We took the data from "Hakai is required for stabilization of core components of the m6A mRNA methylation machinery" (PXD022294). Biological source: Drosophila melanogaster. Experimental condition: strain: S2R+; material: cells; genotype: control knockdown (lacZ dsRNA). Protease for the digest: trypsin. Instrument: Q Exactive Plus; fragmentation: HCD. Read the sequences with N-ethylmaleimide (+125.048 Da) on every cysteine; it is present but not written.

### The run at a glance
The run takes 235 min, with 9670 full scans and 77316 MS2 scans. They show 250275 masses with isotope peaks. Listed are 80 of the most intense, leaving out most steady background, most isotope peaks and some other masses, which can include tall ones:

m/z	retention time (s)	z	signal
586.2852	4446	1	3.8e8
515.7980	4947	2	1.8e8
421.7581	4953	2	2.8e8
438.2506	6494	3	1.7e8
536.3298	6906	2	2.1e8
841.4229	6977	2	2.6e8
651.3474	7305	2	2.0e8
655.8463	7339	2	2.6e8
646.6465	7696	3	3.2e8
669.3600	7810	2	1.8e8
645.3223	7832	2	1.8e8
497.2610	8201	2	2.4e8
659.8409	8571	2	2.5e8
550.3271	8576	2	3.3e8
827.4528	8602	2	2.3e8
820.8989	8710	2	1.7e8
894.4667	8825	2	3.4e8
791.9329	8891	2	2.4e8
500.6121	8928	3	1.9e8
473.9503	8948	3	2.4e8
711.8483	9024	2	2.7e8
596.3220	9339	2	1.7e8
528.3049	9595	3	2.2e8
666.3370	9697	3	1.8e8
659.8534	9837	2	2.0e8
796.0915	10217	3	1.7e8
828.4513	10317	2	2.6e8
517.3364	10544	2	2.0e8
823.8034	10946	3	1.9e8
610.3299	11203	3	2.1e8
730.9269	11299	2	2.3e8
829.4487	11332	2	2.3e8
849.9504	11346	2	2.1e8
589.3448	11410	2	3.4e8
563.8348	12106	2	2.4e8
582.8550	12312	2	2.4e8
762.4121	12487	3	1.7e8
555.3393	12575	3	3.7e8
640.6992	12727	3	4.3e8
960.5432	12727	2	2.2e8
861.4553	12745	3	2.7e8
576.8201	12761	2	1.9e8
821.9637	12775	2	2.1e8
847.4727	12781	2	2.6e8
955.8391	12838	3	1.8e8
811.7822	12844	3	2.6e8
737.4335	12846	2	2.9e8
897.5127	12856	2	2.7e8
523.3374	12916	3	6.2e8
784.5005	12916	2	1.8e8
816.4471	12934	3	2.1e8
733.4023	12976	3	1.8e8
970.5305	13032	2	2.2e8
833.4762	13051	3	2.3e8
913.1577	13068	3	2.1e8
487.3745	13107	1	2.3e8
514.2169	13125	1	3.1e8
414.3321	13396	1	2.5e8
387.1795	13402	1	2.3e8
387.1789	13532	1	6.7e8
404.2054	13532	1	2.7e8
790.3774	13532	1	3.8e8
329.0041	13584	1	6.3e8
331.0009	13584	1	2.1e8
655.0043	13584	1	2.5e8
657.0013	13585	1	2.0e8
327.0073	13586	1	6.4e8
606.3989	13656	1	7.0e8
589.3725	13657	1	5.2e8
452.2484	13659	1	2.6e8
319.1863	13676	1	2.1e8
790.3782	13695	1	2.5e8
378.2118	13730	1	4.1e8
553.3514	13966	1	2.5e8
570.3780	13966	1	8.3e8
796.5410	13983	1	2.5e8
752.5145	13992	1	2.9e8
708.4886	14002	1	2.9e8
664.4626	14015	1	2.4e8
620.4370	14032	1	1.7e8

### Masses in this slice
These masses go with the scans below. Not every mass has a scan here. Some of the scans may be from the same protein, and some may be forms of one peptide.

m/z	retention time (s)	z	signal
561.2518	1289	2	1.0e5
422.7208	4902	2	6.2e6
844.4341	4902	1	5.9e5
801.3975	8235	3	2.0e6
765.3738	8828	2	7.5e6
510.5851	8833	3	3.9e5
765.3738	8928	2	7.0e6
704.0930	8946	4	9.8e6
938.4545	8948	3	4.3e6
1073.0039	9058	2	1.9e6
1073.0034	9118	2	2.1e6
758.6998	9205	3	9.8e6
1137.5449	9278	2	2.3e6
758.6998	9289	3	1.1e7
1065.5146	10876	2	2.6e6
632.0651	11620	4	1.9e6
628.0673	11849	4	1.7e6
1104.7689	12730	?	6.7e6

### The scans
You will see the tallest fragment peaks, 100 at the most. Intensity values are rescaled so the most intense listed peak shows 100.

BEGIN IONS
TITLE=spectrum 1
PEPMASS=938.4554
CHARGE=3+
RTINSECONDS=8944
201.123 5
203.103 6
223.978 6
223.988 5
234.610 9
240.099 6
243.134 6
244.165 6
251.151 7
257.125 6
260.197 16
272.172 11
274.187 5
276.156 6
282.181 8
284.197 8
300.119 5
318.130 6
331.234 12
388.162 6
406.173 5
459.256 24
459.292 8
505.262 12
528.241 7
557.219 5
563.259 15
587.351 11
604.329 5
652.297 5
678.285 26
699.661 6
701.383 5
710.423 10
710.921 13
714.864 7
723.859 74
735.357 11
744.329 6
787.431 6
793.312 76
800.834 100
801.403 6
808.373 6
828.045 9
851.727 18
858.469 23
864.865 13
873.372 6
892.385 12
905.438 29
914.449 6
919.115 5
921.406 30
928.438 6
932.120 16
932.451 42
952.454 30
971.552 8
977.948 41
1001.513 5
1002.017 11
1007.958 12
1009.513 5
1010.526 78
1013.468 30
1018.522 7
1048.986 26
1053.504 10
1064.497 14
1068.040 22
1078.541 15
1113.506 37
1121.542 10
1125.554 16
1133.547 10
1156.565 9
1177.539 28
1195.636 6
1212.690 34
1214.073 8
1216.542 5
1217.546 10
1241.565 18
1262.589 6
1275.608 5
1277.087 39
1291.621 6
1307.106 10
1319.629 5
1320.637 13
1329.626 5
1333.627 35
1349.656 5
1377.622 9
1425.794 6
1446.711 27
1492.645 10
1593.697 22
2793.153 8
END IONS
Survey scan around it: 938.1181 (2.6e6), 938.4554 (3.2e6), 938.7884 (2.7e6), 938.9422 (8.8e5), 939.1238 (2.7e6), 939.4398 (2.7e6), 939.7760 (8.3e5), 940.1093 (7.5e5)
Peak assignments:
260.20 y2 +IK
331.23 y3 +A
459.29 y4 +Q
587.35 y5 +Q
787.43 y7 +AE
858.47 y8 +A
971.55 y9 +I
1212.69 y11 +QL
1010.53 y18^2
1068.04 y19^2 +D
1125.55 y20^2 +D
563.26 b4
678.29 b5 +D
793.31 b6 +D
800.83 b13^2
864.87 b14^2 +Q
921.41 b15^2 +L
977.95 b16^2 +I
1013.47 b17^2 +A
1048.99 b18^2 +A
1113.51 b19^2 +E
1177.54 b20^2 +Q
1241.57 b21^2 +Q
1277.09 b22^2 +A
1333.63 b23^2 +I
1001.51 y18-H2O^2
1002.02 y18-NH3^2
932.12 precursor-H2O^3
932.45 precursor-NH3^3
257.13 int. QQ
Candidate sequences:
1. YRQDDDQRSSAYDQLIAAEQQAIK isolated at M+1: 0.99

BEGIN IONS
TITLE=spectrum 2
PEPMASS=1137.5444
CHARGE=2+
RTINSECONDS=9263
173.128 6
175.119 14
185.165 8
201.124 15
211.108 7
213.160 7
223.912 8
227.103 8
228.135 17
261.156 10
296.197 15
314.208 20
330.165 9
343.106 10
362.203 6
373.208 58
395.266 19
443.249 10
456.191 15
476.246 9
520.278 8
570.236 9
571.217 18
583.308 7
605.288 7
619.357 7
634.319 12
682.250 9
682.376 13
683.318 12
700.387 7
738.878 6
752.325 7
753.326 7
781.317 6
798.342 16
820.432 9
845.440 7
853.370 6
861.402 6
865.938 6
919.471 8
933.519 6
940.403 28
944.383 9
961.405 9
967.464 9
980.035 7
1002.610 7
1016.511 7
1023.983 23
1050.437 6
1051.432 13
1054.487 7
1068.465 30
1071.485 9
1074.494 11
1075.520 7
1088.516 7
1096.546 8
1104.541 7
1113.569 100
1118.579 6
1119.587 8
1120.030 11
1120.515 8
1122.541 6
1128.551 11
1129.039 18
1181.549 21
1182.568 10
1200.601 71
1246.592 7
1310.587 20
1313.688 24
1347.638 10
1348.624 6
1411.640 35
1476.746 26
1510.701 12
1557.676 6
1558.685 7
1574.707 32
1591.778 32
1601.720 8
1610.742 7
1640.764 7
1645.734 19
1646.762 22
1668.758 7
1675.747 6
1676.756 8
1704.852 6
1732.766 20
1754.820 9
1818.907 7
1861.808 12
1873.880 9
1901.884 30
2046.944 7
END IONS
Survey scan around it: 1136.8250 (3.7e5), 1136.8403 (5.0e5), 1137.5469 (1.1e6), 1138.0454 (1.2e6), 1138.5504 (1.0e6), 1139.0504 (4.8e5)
Peak assignments:
373.21 y3 +PEK
520.28 y4 +F
634.32 y5 +N
919.47 y7 +RE
1016.51 y8 +P
1113.57 y9 +P
1200.60 y10 +S
1313.69 y11 +I
1476.75 y12 +Y
738.88 y12^2
1591.78 y13 +D
1704.85 y14 +L
1818.91 y15 +N
2046.94 y16 +C
1023.98 y16^2
228.14 b2 +VQ
456.19 b3 +C
570.24 b4 +N
683.32 b5 +L
798.34 b6 +D
961.41 b7 +Y
1074.49 b8 +I
1640.76 b13
1754.82 b14 +N
1901.88 b15 +F
1096.55 y9-NH3
211.11 b2-NH3
781.32 b6-NH3
944.38 b7-NH3
1873.88 a15
1128.55 precursor-H2O^2
1129.04 precursor-NH3^2
173.13 int. IS-CO
201.12 int. IS
227.10 int. PE
343.11 int. CN
571.22 int. CNLD
Candidate sequences:
1. VQCNLDYISPPRENFPEK: 0.99

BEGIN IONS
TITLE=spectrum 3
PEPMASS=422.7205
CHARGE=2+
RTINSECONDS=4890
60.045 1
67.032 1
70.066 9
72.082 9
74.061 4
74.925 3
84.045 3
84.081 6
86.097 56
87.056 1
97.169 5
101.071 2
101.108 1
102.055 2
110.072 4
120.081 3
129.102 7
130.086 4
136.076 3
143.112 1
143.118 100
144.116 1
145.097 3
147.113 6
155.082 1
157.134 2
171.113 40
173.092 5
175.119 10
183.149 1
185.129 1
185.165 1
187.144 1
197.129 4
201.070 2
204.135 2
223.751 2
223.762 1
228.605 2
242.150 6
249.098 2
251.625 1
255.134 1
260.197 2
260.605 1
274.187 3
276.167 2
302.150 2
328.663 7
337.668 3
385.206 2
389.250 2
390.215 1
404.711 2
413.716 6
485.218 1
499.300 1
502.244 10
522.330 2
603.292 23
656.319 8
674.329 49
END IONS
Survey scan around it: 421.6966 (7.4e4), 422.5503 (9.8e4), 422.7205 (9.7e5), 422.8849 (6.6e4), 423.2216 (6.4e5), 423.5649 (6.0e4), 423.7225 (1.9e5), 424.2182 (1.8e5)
Peak assignments:
175.12 y1 +R
274.19 y2 +V
502.24 y3 +C
603.29 y4 +T
302.15 y4^2
674.33 y5 +A
337.67 y5^2
171.11 b2 +GL
242.15 b3 +A
485.22 y3-NH3
656.32 y5-H2O
328.66 y5-H2O^2
385.21 y6-H2O^2
143.12 a2
413.72 precursor-H2O^2
145.10 int. AT-CO
155.08 int. AT-H2O
157.13 int. LA-CO
173.09 int. AT
185.13 int. LA
72.08 imm(V)
74.06 imm(T)
86.10 imm(L/I)
Candidate sequences:
1. GLATCVR: 0.90

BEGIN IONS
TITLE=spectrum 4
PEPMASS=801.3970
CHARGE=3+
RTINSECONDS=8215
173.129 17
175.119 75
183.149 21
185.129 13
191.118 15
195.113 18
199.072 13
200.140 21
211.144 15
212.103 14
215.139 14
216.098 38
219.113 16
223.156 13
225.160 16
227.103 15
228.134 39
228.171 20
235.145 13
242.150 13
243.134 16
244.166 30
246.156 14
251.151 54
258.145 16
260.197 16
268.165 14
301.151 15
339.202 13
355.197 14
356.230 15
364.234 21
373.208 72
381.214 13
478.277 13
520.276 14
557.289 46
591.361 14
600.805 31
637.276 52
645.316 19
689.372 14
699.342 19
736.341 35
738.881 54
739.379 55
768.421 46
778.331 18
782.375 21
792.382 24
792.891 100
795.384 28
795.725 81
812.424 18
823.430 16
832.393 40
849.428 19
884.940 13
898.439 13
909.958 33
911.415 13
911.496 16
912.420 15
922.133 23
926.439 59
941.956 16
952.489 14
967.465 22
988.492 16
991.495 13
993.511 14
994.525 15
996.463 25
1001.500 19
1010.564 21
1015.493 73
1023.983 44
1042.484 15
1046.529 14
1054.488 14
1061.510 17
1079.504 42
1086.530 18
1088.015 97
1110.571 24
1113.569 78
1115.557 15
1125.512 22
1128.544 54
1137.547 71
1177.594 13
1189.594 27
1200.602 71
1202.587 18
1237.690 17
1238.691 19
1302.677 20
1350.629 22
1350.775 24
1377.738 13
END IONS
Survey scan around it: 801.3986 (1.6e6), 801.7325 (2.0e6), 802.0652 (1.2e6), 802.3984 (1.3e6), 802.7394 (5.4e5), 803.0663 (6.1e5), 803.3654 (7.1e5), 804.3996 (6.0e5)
Compared with scan 2, the neutral mass is about 128.09 Da heavier. The peaks in common include that scan's y3, y4, y9, y10, y12^2 and y16^2. Shifted by that mass: scan 2's b2 to 356.23 (b3 here), b6 to 926.44 (b7 here), b8 to 1202.59 (b9 here).
Peak assignments:
373.21 y3 +PEK
520.28 y4 +F
1113.57 y9
557.29 y9^2
1200.60 y10 +S
600.81 y10^2
738.88 y12^2 +YI
909.96 y15^2 +NLD
1023.98 y16^2 +C
1088.02 y17^2 +Q
1137.55 y18^2 +V
228.17 b2 +KV
356.23 b3 +Q
926.44 b7
1202.59 b9 +YI
645.32 b10^2 +S
884.94 b14^2
941.96 b15^2 +N
1015.49 b16^2 +F
1128.54 b18^2 +PE
258.15 y2-H2O
355.20 y3-H2O
1079.50 y17-NH3^2
211.14 b2-NH3
339.20 b3-NH3
795.73 precursor-NH3^3
195.11 int. PP
200.14 int. VQ-CO
227.10 int. PE
228.13 int. VQ
739.38 y12^2 iso1
Candidate sequences:
1. KVQCNLDYISPPRENFPEK: 0.99

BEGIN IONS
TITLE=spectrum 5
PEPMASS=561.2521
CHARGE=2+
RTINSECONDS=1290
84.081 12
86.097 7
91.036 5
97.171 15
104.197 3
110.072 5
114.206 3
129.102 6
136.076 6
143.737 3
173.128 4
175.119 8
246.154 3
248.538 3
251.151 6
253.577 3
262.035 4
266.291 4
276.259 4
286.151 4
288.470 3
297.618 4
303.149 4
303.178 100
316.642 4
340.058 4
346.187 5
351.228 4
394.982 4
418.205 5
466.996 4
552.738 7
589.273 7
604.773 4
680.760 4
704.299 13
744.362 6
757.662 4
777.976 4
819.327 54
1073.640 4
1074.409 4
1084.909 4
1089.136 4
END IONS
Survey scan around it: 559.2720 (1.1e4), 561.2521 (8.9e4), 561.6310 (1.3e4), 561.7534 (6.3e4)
Peak assignments:
175.12 y1 +R
303.18 y2 +Q
418.21 y3 +D
346.19 b2 +[Delta:H(2)C(2)]-YR
589.27 b4 +QD
704.30 b5 +D
819.33 b6 +D
286.15 y2-NH3
552.74 precursor-NH3^2
136.08 imm(Y)
Candidate sequences:
1. [Delta:H(2)C(2)]-YRQDDDQR: 0.80

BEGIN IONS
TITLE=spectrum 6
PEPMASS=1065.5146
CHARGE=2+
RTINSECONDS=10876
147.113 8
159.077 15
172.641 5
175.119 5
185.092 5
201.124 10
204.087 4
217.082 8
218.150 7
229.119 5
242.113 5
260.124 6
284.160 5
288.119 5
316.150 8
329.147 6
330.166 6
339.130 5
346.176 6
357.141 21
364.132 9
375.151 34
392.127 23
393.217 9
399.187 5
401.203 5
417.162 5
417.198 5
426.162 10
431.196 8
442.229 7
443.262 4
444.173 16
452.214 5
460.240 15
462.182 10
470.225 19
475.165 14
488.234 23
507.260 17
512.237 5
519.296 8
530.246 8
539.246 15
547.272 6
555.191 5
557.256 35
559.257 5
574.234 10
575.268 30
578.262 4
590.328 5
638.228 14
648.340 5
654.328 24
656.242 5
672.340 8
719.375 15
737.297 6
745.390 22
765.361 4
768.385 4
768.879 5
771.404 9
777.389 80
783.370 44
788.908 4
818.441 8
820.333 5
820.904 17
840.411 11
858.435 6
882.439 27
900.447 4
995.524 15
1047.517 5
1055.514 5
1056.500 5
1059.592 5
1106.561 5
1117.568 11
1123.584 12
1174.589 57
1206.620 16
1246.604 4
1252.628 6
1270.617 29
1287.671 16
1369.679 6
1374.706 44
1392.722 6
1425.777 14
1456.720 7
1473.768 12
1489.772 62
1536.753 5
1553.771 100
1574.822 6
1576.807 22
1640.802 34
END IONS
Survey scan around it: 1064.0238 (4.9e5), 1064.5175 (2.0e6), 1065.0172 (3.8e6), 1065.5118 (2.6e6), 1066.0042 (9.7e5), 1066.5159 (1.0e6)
Peak assignments:
147.11 y1 +K
218.15 y2 +A
519.30 y5 +AMV
648.34 y6 +E
719.38 y7 +A
818.44 y8 +V
1117.57 y11 +GQN
1174.59 y12 +G
1287.67 y13 +I
1374.71 y14 +S
1473.77 y15 +V
1574.82 y16 +T
392.13 b2 +YC
555.19 b3 +Y
656.24 b4 +T
201.12 y2-NH3
638.23 b4-H2O
737.30 b5-H2O
364.13 a2
1056.50 precursor-NH3^2
431.20 int. EAMV
Candidate sequences:
1. YCYTVSIGGQNVAEAMVAK isolated at M+1: 0.90

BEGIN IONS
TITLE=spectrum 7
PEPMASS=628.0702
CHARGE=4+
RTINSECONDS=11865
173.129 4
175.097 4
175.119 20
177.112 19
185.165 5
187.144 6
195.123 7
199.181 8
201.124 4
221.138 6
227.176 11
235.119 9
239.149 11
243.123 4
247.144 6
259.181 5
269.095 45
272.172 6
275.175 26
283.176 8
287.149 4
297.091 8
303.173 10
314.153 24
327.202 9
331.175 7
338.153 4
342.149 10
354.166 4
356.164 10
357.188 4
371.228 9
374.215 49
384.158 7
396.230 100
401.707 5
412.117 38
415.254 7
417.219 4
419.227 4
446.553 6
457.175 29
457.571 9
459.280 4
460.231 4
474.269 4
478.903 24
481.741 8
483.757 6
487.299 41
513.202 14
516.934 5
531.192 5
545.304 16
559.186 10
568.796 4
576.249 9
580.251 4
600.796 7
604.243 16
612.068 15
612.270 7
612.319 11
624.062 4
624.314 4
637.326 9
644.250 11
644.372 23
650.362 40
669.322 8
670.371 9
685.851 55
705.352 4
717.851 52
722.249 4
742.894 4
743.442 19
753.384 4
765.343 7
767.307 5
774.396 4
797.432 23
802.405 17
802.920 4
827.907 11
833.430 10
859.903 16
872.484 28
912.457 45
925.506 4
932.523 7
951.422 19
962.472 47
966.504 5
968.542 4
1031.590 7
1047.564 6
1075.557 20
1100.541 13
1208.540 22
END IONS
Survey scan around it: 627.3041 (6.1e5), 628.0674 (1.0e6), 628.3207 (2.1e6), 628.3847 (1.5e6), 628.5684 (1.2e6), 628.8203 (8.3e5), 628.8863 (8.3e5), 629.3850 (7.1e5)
Peak assignments:
175.12 y1 +R
396.23 y6^2
600.80 y9^2 +M[Oxidation]FD
669.32 y10^2 +H
446.55 y10^3
717.85 y11^2 +P
478.90 y11^3
774.40 y12^2 +I
460.23 b3 +[Delta:H(2)C(2)]-NYR
670.37 b5 +PL
833.43 b6 +Y
417.22 b6^2
962.47 b7 +E
481.74 b7^2
1075.56 b8 +I
859.90 b13^2
568.80 y9-CH4SO^2
637.33 y10-CH4SO^2
685.85 y11-CH4SO^2
1047.56 a8
612.07 precursor-CH4SO^4
357.19 int. ARE
644.25 int. PHM[Oxidation]FD
612.32 precursor-CH4SO^4 iso1
Candidate sequences:
1. [Delta:H(2)C(2)]-NYRPLYEIPHM[Oxidation]FDAREFLR: 0.30

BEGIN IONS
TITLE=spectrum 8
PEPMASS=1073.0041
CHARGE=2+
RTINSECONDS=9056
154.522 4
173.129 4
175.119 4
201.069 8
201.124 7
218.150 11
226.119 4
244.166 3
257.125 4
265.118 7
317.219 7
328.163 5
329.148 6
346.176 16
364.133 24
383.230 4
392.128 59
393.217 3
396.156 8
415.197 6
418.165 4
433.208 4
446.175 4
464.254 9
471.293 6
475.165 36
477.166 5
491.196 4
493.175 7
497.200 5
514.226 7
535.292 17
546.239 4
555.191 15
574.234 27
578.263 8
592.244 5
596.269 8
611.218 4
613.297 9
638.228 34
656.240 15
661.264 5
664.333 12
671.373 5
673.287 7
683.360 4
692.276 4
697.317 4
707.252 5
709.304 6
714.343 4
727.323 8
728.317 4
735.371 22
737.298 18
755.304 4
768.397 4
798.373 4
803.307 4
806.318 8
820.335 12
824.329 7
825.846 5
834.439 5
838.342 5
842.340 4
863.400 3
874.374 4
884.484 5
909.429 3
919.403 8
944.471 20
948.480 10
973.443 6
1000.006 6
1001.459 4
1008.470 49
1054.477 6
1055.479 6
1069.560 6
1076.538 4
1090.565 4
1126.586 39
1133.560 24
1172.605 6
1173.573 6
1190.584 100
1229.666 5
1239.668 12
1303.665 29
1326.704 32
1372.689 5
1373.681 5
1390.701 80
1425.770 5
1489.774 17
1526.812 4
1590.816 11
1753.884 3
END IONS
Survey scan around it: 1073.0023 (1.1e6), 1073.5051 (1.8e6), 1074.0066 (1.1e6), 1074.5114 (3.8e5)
Peak assignments:
218.15 y2 +AK
317.22 y3 +V
464.25 y4 +M[Oxidation]
535.29 y5 +A
664.33 y6 +E
735.37 y7 +A
834.44 y8 +V
948.48 y9 +N
1076.54 y10 +Q
1133.56 y11 +G
1190.58 y12 +G
1303.67 y13 +I
1390.70 y14 +S
1489.77 y15 +V
1590.82 y16 +T
1753.88 y17 +Y
392.13 b2 +YC
555.19 b3 +Y
656.24 b4 +T
755.30 b5 +V
842.34 b6 +S
201.12 y2-NH3
471.29 y5-CH4SO
671.37 y7-CH4SO
884.48 y9-CH4SO
1069.56 y11-CH4SO
1126.59 y12-CH4SO
1239.67 y13-CH4SO
1326.70 y14-CH4SO
1372.69 y14-H2O
1373.68 y14-NH3
1425.77 y15-CH4SO
1526.81 y16-CH4SO
638.23 b4-H2O
737.30 b5-H2O
824.33 b6-H2O
364.13 a2
265.12 int. YT
475.17 int. CYT-H2O
493.18 int. CYT
592.24 int. CYTV
Candidate sequences:
1. YCYTVSIGGQNVAEAM[Oxidation]VAK: 0.99

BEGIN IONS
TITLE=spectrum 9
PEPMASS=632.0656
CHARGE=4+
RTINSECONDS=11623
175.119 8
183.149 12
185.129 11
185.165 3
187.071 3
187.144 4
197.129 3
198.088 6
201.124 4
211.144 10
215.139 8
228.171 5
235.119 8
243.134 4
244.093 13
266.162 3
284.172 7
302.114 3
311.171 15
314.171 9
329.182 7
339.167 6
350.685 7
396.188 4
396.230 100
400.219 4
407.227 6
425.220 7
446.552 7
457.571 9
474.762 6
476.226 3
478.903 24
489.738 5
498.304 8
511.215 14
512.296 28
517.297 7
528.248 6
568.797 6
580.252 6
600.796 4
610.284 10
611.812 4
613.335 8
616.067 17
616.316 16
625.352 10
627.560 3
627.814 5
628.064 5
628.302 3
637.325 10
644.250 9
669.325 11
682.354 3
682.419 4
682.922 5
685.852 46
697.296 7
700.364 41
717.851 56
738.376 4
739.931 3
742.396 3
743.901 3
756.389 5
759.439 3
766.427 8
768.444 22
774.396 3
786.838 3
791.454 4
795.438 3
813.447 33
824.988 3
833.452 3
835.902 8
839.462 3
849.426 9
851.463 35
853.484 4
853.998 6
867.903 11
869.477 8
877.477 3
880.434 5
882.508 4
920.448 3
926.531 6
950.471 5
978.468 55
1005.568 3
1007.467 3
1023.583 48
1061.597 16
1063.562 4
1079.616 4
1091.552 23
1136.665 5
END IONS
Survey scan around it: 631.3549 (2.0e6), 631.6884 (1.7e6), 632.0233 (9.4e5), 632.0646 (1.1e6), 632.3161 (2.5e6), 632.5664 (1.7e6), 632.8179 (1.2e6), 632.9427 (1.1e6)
Peak assignments:
175.12 y1 +R
791.45 y6
396.23 y6^2
600.80 y9^2 +M[Oxidation]FD
669.33 y10^2 +H
446.55 y10^3
717.85 y11^2 +P
478.90 y11^3
774.40 y12^2 +I
920.45 y14^2 +YE
476.23 b3 +[Acetyl]-NYR
849.43 b6 +PLY
425.22 b6^2
978.47 b7 +E
489.74 b7^2
1091.55 b8 +I
867.90 b13^2
568.80 y9-CH4SO^2
637.33 y10-CH4SO^2
685.85 y11-CH4SO^2
742.40 y12-CH4SO^2
302.11 b2-H2O
950.47 a7
1063.56 a8
616.07 precursor-CH4SO^4
627.56 precursor-H2O^4
627.81 precursor-NH3^4
644.25 int. PHM[Oxidation]FD
616.32 precursor-CH4SO^4 iso1
628.06 precursor-NH3^4 iso1
Candidate sequences:
1. [Acetyl]-NYRPLYEIPHM[Oxidation]FDAREFLR: 0.30

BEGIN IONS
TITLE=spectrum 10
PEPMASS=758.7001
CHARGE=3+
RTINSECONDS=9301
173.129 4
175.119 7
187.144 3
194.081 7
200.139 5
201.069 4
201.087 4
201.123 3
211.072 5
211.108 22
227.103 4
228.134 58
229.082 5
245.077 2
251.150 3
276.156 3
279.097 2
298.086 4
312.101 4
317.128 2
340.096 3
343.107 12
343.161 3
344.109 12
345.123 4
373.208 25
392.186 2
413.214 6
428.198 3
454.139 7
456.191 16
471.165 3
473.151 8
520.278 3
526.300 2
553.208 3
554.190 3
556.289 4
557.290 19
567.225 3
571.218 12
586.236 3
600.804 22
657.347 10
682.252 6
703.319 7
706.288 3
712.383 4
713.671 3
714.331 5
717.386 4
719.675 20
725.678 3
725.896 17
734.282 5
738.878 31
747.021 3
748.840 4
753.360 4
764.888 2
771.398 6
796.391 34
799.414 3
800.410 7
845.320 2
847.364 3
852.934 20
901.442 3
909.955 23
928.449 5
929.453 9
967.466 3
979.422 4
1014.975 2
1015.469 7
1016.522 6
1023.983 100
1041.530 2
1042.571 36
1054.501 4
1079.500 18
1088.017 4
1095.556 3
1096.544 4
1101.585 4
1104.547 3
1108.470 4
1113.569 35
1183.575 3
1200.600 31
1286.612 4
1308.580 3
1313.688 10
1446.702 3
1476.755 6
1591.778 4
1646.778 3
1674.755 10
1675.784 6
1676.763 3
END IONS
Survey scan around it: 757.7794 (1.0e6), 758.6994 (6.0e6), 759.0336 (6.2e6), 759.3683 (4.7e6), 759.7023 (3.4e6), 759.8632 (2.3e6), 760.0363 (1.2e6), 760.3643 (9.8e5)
The same neutral mass as scan 2, in a different charge state. Recurring here: scan 2's y8, y9, y10, y11, y12, y12^2, y13 and y16^2.
Peak assignments:
276.16 y2 +EK
373.21 y3 +P
520.28 y4 +F
1016.52 y8
1113.57 y9 +P
557.29 y9^2
1200.60 y10 +S
600.80 y10^2
1313.69 y11 +I
657.35 y11^2
1476.76 y12 +Y
738.88 y12^2
1591.78 y13 +D
796.39 y13^2
852.93 y14^2 +L
909.96 y15^2 +N
1023.98 y16^2 +C
1088.02 y17^2 +Q
725.68 y17^3
228.13 b2 +VQ
456.19 b3 +C
1095.56 y9-H2O
1096.54 y9-NH3
1183.58 y10-NH3
1014.98 y16-H2O^2
1015.47 y16-NH3^2
1079.50 y17-NH3^2
211.11 b2-NH3
553.21 b4-NH3
200.14 a2
428.20 a3
173.13 int. IS-CO
201.12 int. IS
227.10 int. PE
279.10 int. DY
343.11 int. CN
343.16 int. NLD
471.17 int. QCN
571.22 int. CNLD
Candidate sequences:
1. VQCNLDYISPPRENFPEK: 0.99

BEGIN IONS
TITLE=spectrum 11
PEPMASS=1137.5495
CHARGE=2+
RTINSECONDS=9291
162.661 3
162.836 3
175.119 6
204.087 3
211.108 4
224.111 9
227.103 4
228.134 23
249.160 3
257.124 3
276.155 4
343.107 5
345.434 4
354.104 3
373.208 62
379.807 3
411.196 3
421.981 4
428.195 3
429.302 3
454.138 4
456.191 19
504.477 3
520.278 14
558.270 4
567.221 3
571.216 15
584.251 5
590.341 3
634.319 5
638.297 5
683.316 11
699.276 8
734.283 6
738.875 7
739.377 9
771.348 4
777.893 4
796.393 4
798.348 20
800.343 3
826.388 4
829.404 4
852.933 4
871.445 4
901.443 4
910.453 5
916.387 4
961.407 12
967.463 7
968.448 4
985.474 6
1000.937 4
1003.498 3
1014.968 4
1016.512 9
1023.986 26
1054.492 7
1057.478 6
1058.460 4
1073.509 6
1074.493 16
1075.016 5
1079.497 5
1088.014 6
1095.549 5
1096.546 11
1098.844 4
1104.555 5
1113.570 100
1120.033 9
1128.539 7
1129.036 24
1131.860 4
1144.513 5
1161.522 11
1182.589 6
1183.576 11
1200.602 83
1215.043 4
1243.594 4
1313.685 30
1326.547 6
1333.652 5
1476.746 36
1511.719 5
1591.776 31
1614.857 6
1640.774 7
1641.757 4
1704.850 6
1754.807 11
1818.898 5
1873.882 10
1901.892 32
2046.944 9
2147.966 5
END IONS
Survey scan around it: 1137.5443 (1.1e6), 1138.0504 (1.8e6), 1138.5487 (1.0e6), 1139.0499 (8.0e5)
The same neutral mass as scan 10, in a different charge state and at about the same time. Shared peaks include that scan's y11, y12, y12^2, y13, y13^2, y14^2, y16^2 and y17^2.
Peak assignments:
276.16 y2 +EK
373.21 y3 +P
520.28 y4 +F
634.32 y5 +N
1016.51 y8 +PRE
1113.57 y9 +P
1200.60 y10 +S
1313.69 y11 +I
1476.75 y12 +Y
738.88 y12^2
1591.78 y13 +D
796.39 y13^2
1704.85 y14 +L
852.93 y14^2
1818.90 y15 +N
2046.94 y16 +C
1023.99 y16^2
1088.01 y17^2 +Q
228.13 b2 +VQ
456.19 b3 +C
683.32 b5 +NL
798.35 b6 +D
961.41 b7 +Y
1074.49 b8 +I
1161.52 b9 +S
1511.72 b12 +PPR
1640.77 b13 +E
1754.81 b14 +N
1901.89 b15 +F
901.44 y7-H2O
1095.55 y9-H2O
1096.55 y9-NH3
1182.59 y10-H2O
1183.58 y10-NH3
1014.97 y16-H2O^2
1079.50 y17-NH3^2
211.11 b2-NH3
428.20 a3
1873.88 a15
1128.54 precursor-H2O^2
1129.04 precursor-NH3^2
227.10 int. PE
343.11 int. CN
571.22 int. CNLD
584.25 int. QCNL
739.38 y12^2 iso1
Candidate sequences:
1. VQCNLDYISPPRENFPEK: 0.99

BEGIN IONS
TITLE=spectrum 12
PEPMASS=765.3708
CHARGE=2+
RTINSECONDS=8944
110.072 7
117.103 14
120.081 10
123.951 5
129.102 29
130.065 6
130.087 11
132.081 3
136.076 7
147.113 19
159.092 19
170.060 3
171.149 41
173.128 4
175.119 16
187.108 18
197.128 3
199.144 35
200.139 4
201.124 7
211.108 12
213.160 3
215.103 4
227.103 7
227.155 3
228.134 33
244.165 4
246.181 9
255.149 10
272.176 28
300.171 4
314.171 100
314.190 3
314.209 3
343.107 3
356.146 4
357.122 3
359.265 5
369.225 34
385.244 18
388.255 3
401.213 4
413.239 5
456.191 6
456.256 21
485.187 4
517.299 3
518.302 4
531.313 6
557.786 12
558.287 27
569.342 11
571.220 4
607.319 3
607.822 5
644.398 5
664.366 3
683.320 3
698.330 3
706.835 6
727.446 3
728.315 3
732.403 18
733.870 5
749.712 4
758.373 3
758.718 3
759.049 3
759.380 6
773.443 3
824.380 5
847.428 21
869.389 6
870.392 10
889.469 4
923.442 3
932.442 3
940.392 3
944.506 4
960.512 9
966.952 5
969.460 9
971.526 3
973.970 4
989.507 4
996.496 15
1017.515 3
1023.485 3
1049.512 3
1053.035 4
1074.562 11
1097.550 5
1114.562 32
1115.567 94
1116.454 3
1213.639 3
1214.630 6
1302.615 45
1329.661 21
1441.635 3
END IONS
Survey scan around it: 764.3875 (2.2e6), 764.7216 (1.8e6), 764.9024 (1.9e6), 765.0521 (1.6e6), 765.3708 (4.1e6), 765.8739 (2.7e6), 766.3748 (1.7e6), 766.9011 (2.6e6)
Against scan 2, the neutral mass is about 744.35 Da lighter. Recurring here: that scan's b2, b3 and b5. Moved by the same mass: scan 2's y7 to 175.12 (y1 here), y9 to 369.23 (y3 here), y10 to 456.26 (y4 here), y11 to 569.34 (y5 here), y12 to 732.40 (y6 here).
Peak assignments:
175.12 y1 +R
369.23 y3 +PP
456.26 y4 +S
569.34 y5 +I
732.40 y6 +Y
847.43 y7 +D
960.51 y8 +L
1074.56 y9 +N
1302.62 y10 +C
228.13 b2 +VQ
456.19 b3 +C
683.32 b5 +NL
255.15 y2-NH3
706.84 y11-H2O^2
211.11 b2-NH3
200.14 a2
571.22 int. CNLD
136.08 imm(Y)
Candidate sequences:
1. VQCNLDYISPPR: 0.99

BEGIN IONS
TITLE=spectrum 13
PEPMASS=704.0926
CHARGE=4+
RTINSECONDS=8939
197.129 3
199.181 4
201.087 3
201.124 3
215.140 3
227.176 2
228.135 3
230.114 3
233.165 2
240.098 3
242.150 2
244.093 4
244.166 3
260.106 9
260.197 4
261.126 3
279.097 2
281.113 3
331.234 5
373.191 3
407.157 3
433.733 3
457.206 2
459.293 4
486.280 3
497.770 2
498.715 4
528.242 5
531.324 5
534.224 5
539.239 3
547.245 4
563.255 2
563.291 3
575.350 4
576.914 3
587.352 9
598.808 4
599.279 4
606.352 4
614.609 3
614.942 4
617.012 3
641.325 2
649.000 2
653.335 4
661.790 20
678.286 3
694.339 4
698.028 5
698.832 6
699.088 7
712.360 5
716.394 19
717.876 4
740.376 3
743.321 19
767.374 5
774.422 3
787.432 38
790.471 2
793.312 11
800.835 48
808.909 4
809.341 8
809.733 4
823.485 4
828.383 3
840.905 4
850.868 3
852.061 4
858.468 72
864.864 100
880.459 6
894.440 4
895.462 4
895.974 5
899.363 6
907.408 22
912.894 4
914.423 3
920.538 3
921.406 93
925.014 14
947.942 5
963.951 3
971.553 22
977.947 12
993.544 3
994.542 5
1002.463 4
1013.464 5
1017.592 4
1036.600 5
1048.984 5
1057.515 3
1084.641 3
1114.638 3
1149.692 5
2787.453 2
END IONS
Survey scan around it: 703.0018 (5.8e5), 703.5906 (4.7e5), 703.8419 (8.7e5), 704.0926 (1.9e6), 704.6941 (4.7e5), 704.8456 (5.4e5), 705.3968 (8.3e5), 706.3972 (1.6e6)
Peak assignments:
260.20 y2 +IK
331.23 y3 +A
459.29 y4 +Q
587.35 y5 +Q
716.39 y6 +E
787.43 y7 +A
858.47 y8 +A
971.55 y9 +I
486.28 y9^2
1084.64 y10 +L
712.36 y19^3
563.26 b4
678.29 b5 +D
793.31 b6 +D
539.24 b8^2 +QR
661.79 b11^2 +SSA
743.32 b12^2 +Y
800.84 b13^2 +D
534.22 b13^3
864.86 b14^2 +Q
576.91 b14^3
921.41 b15^2 +L
614.61 b15^3
977.95 b16^2 +I
1013.46 b17^2 +A
1048.98 b18^2 +A
912.89 b15-NH3^2
199.18 int. LI-CO
201.09 int. AE
227.18 int. LI
242.15 int. QL
244.09 int. QD
279.10 int. YD
407.16 int. YDQ
457.21 int. AEQQ
614.94 b15^3 iso1
Candidate sequences:
1. YRQDDDQRSSAYDQLIAAEQQAIK isolated at M+1: 0.99

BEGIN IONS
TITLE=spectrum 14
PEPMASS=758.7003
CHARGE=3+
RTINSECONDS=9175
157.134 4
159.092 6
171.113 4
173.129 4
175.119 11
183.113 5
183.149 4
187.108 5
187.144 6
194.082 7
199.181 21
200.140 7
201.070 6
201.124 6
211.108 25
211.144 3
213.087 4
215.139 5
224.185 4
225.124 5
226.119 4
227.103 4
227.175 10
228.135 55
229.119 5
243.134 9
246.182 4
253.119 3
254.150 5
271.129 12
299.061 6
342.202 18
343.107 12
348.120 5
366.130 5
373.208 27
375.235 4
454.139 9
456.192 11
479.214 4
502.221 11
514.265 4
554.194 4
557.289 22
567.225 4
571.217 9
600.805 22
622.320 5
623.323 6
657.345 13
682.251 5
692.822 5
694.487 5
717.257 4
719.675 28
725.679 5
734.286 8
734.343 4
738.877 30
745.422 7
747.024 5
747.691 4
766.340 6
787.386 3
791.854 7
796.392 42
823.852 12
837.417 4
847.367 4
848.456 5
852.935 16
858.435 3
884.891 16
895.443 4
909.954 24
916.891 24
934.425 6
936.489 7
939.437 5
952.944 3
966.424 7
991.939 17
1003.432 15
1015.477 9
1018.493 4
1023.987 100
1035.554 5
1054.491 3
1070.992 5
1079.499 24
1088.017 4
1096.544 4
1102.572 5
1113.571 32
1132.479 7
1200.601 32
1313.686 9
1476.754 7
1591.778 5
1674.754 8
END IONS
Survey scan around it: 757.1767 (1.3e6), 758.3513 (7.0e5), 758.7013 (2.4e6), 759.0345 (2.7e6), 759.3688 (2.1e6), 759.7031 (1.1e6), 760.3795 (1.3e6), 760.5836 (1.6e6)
Same precursor as scan 10, but 2 min earlier. Recurring here: that scan's y12^2, y13, y13^2, y14^2, y15^2, y16^2, y17^2 and y17^3.
Peak assignments:
373.21 y3 +PEK
187.11 y3^2
1113.57 y9
557.29 y9^2
1200.60 y10 +S
600.81 y10^2
1313.69 y11 +I
657.35 y11^2
1476.75 y12 +Y
738.88 y12^2
1591.78 y13 +D
796.39 y13^2
852.94 y14^2 +L
909.95 y15^2 +N
1023.99 y16^2 +C
1088.02 y17^2 +Q
725.68 y17^3
228.14 b2 +VQ
456.19 b3 +C
1096.54 y9-NH3
787.39 y13-H2O^2
1015.48 y16-NH3^2
1079.50 y17-NH3^2
211.11 b2-NH3
200.14 a2
173.13 int. IS-CO
183.11 int. IS-H2O
201.12 int. IS
227.10 int. PE
229.12 int. LD
343.11 int. CN
479.21 int. DYIS
571.22 int. CNLD
Candidate sequences:
1. VQCNLDYISPPRENFPEK: 0.99

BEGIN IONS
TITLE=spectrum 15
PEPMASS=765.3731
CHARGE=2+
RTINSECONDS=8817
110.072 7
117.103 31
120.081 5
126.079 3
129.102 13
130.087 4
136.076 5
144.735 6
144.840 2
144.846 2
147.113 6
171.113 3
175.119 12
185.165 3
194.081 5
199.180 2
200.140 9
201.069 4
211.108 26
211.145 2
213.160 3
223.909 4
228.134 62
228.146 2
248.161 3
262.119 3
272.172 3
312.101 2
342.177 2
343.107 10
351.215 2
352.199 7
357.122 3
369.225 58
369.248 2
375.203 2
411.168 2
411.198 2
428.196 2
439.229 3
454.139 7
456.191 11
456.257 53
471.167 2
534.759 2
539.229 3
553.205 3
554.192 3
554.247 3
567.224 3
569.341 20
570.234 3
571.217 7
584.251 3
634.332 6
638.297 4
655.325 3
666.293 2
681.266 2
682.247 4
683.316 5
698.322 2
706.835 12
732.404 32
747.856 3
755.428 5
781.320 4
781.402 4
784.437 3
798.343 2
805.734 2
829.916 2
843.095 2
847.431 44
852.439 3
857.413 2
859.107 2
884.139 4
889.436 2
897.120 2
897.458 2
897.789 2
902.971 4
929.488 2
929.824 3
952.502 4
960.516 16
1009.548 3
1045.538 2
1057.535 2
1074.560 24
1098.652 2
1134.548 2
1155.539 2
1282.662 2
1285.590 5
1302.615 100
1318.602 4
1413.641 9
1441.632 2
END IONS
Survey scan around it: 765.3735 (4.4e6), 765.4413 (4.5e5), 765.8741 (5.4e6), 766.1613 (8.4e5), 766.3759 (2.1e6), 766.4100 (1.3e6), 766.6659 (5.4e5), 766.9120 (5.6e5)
The same precursor as scan 12, but 2 min earlier. Shared peaks include that scan's y3, y4, y5, y6, y7, y8, y9 and y10.
Peak assignments:
175.12 y1 +R
272.17 y2 +P
369.23 y3 +P
456.26 y4 +S
569.34 y5 +I
732.40 y6 +Y
847.43 y7 +D
960.52 y8 +L
1074.56 y9 +N
1302.62 y10 +C
228.13 b2 +VQ
456.19 b3 +C
570.23 b4 +N
683.32 b5 +L
798.34 b6 +D
351.22 y3-H2O
352.20 y3-NH3
439.23 y4-NH3
1057.54 y9-NH3
1285.59 y10-NH3
1413.64 y11-NH3
706.84 y11-H2O^2
211.11 b2-NH3
553.21 b4-NH3
666.29 b5-NH3
781.32 b6-NH3
200.14 a2
428.20 a3
655.33 a5
343.11 int. CN
357.12 int. QC
471.17 int. QCN
571.22 int. CNLD
584.25 int. QCNL
136.08 imm(Y)
Candidate sequences:
1. VQCNLDYISPPR: 0.99

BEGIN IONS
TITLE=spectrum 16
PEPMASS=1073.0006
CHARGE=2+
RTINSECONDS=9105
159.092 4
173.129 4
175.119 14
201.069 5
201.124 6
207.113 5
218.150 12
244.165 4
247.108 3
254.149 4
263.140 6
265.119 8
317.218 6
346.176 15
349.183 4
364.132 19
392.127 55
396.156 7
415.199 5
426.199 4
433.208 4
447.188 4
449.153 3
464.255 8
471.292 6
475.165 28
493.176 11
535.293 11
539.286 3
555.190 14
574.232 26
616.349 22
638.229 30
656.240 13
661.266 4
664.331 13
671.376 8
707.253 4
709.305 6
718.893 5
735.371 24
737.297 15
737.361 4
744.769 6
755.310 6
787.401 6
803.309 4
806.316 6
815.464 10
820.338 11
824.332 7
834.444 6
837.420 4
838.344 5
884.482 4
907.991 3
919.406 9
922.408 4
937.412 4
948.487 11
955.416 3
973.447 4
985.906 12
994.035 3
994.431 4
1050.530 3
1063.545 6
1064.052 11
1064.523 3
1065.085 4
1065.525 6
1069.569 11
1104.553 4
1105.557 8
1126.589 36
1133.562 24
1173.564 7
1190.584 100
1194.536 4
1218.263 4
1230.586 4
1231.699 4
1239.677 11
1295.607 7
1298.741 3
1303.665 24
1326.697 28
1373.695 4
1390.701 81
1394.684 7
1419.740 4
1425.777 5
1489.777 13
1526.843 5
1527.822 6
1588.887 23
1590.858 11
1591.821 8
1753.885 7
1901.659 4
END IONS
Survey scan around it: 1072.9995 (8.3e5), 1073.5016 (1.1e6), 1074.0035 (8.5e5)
The same precursor as scan 8. Recurring here: that scan's y8, y9, y11, y12, y13, y14, y15 and y17.
Peak assignments:
218.15 y2 +AK
317.22 y3 +V
464.26 y4 +M[Oxidation]
535.29 y5 +A
664.33 y6 +E
735.37 y7 +A
834.44 y8 +V
948.49 y9 +N
1133.56 y11 +GQ
1190.58 y12 +G
1303.67 y13 +I
1390.70 y14 +S
1489.78 y15 +V
1753.89 y17 +YT
392.13 b2 +YC
555.19 b3 +Y
656.24 b4 +T
755.31 b5 +V
955.42 b7 +SI
201.12 y2-NH3
471.29 y5-CH4SO
671.38 y7-CH4SO
884.48 y9-CH4SO
1069.57 y11-CH4SO
1126.59 y12-CH4SO
1173.56 y12-NH3
1239.68 y13-CH4SO
1326.70 y14-CH4SO
1373.70 y14-NH3
1425.78 y15-CH4SO
787.40 y16-NH3^2
638.23 b4-H2O
737.30 b5-H2O
824.33 b6-H2O
937.41 b7-H2O
994.43 b8-H2O
364.13 a2
247.11 int. YT-H2O
265.12 int. YT
447.19 int. EAM[Oxidation]V
475.17 int. CYT-H2O
493.18 int. CYT
Candidate sequences:
1. YCYTVSIGGQNVAEAM[Oxidation]VAK: 0.99

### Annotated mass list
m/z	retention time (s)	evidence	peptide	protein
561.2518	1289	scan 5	[Delta:H(2)C(2)]-YRQDDDQR (uncertain)	Tudor-SN, if the peptide is right
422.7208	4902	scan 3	GLATCVR	Tudor-SN
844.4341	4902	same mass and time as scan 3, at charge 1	GLATCVR	Tudor-SN
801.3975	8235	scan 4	KVQCNLDYISPPRENFPEK	Tudor-SN
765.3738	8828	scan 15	VQCNLDYISPPR	Tudor-SN
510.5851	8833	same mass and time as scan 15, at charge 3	VQCNLDYISPPR	Tudor-SN
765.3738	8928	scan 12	VQCNLDYISPPR	Tudor-SN
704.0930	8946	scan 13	YRQDDDQRSSAYDQLIAAEQQAIK isolated at M+1	Tudor-SN
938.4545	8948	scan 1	YRQDDDQRSSAYDQLIAAEQQAIK isolated at M+1	Tudor-SN
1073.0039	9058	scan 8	YCYTVSIGGQNVAEAM[Oxidation]VAK	Tudor-SN
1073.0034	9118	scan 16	YCYTVSIGGQNVAEAM[Oxidation]VAK	Tudor-SN
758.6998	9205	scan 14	VQCNLDYISPPRENFPEK	Tudor-SN
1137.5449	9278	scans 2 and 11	VQCNLDYISPPRENFPEK	Tudor-SN
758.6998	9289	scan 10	VQCNLDYISPPRENFPEK	Tudor-SN
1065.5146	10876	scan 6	YCYTVSIGGQNVAEAMVAK isolated at M+1	Tudor-SN
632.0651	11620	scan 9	[Acetyl]-NYRPLYEIPHM[Oxidation]FDAREFLR (only a guess)	Tudor-SN, if the peptide is right
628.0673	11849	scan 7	[Delta:H(2)C(2)]-NYRPLYEIPHM[Oxidation]FDAREFLR (only a guess)	Tudor-SN, if the peptide is right
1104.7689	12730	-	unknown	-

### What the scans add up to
- Scans 1, 2, 3, 4, 6, 8, 10, 11, 12, 13, 14, 15 and 16: 6 peptides of Staphylococcal nuclease domain-containing protein 1 (Tudor-SN, Q9W0S7). These scans cover residues 429-497 of its 926 residues. Scans 5, 7 and 9 may belong here too.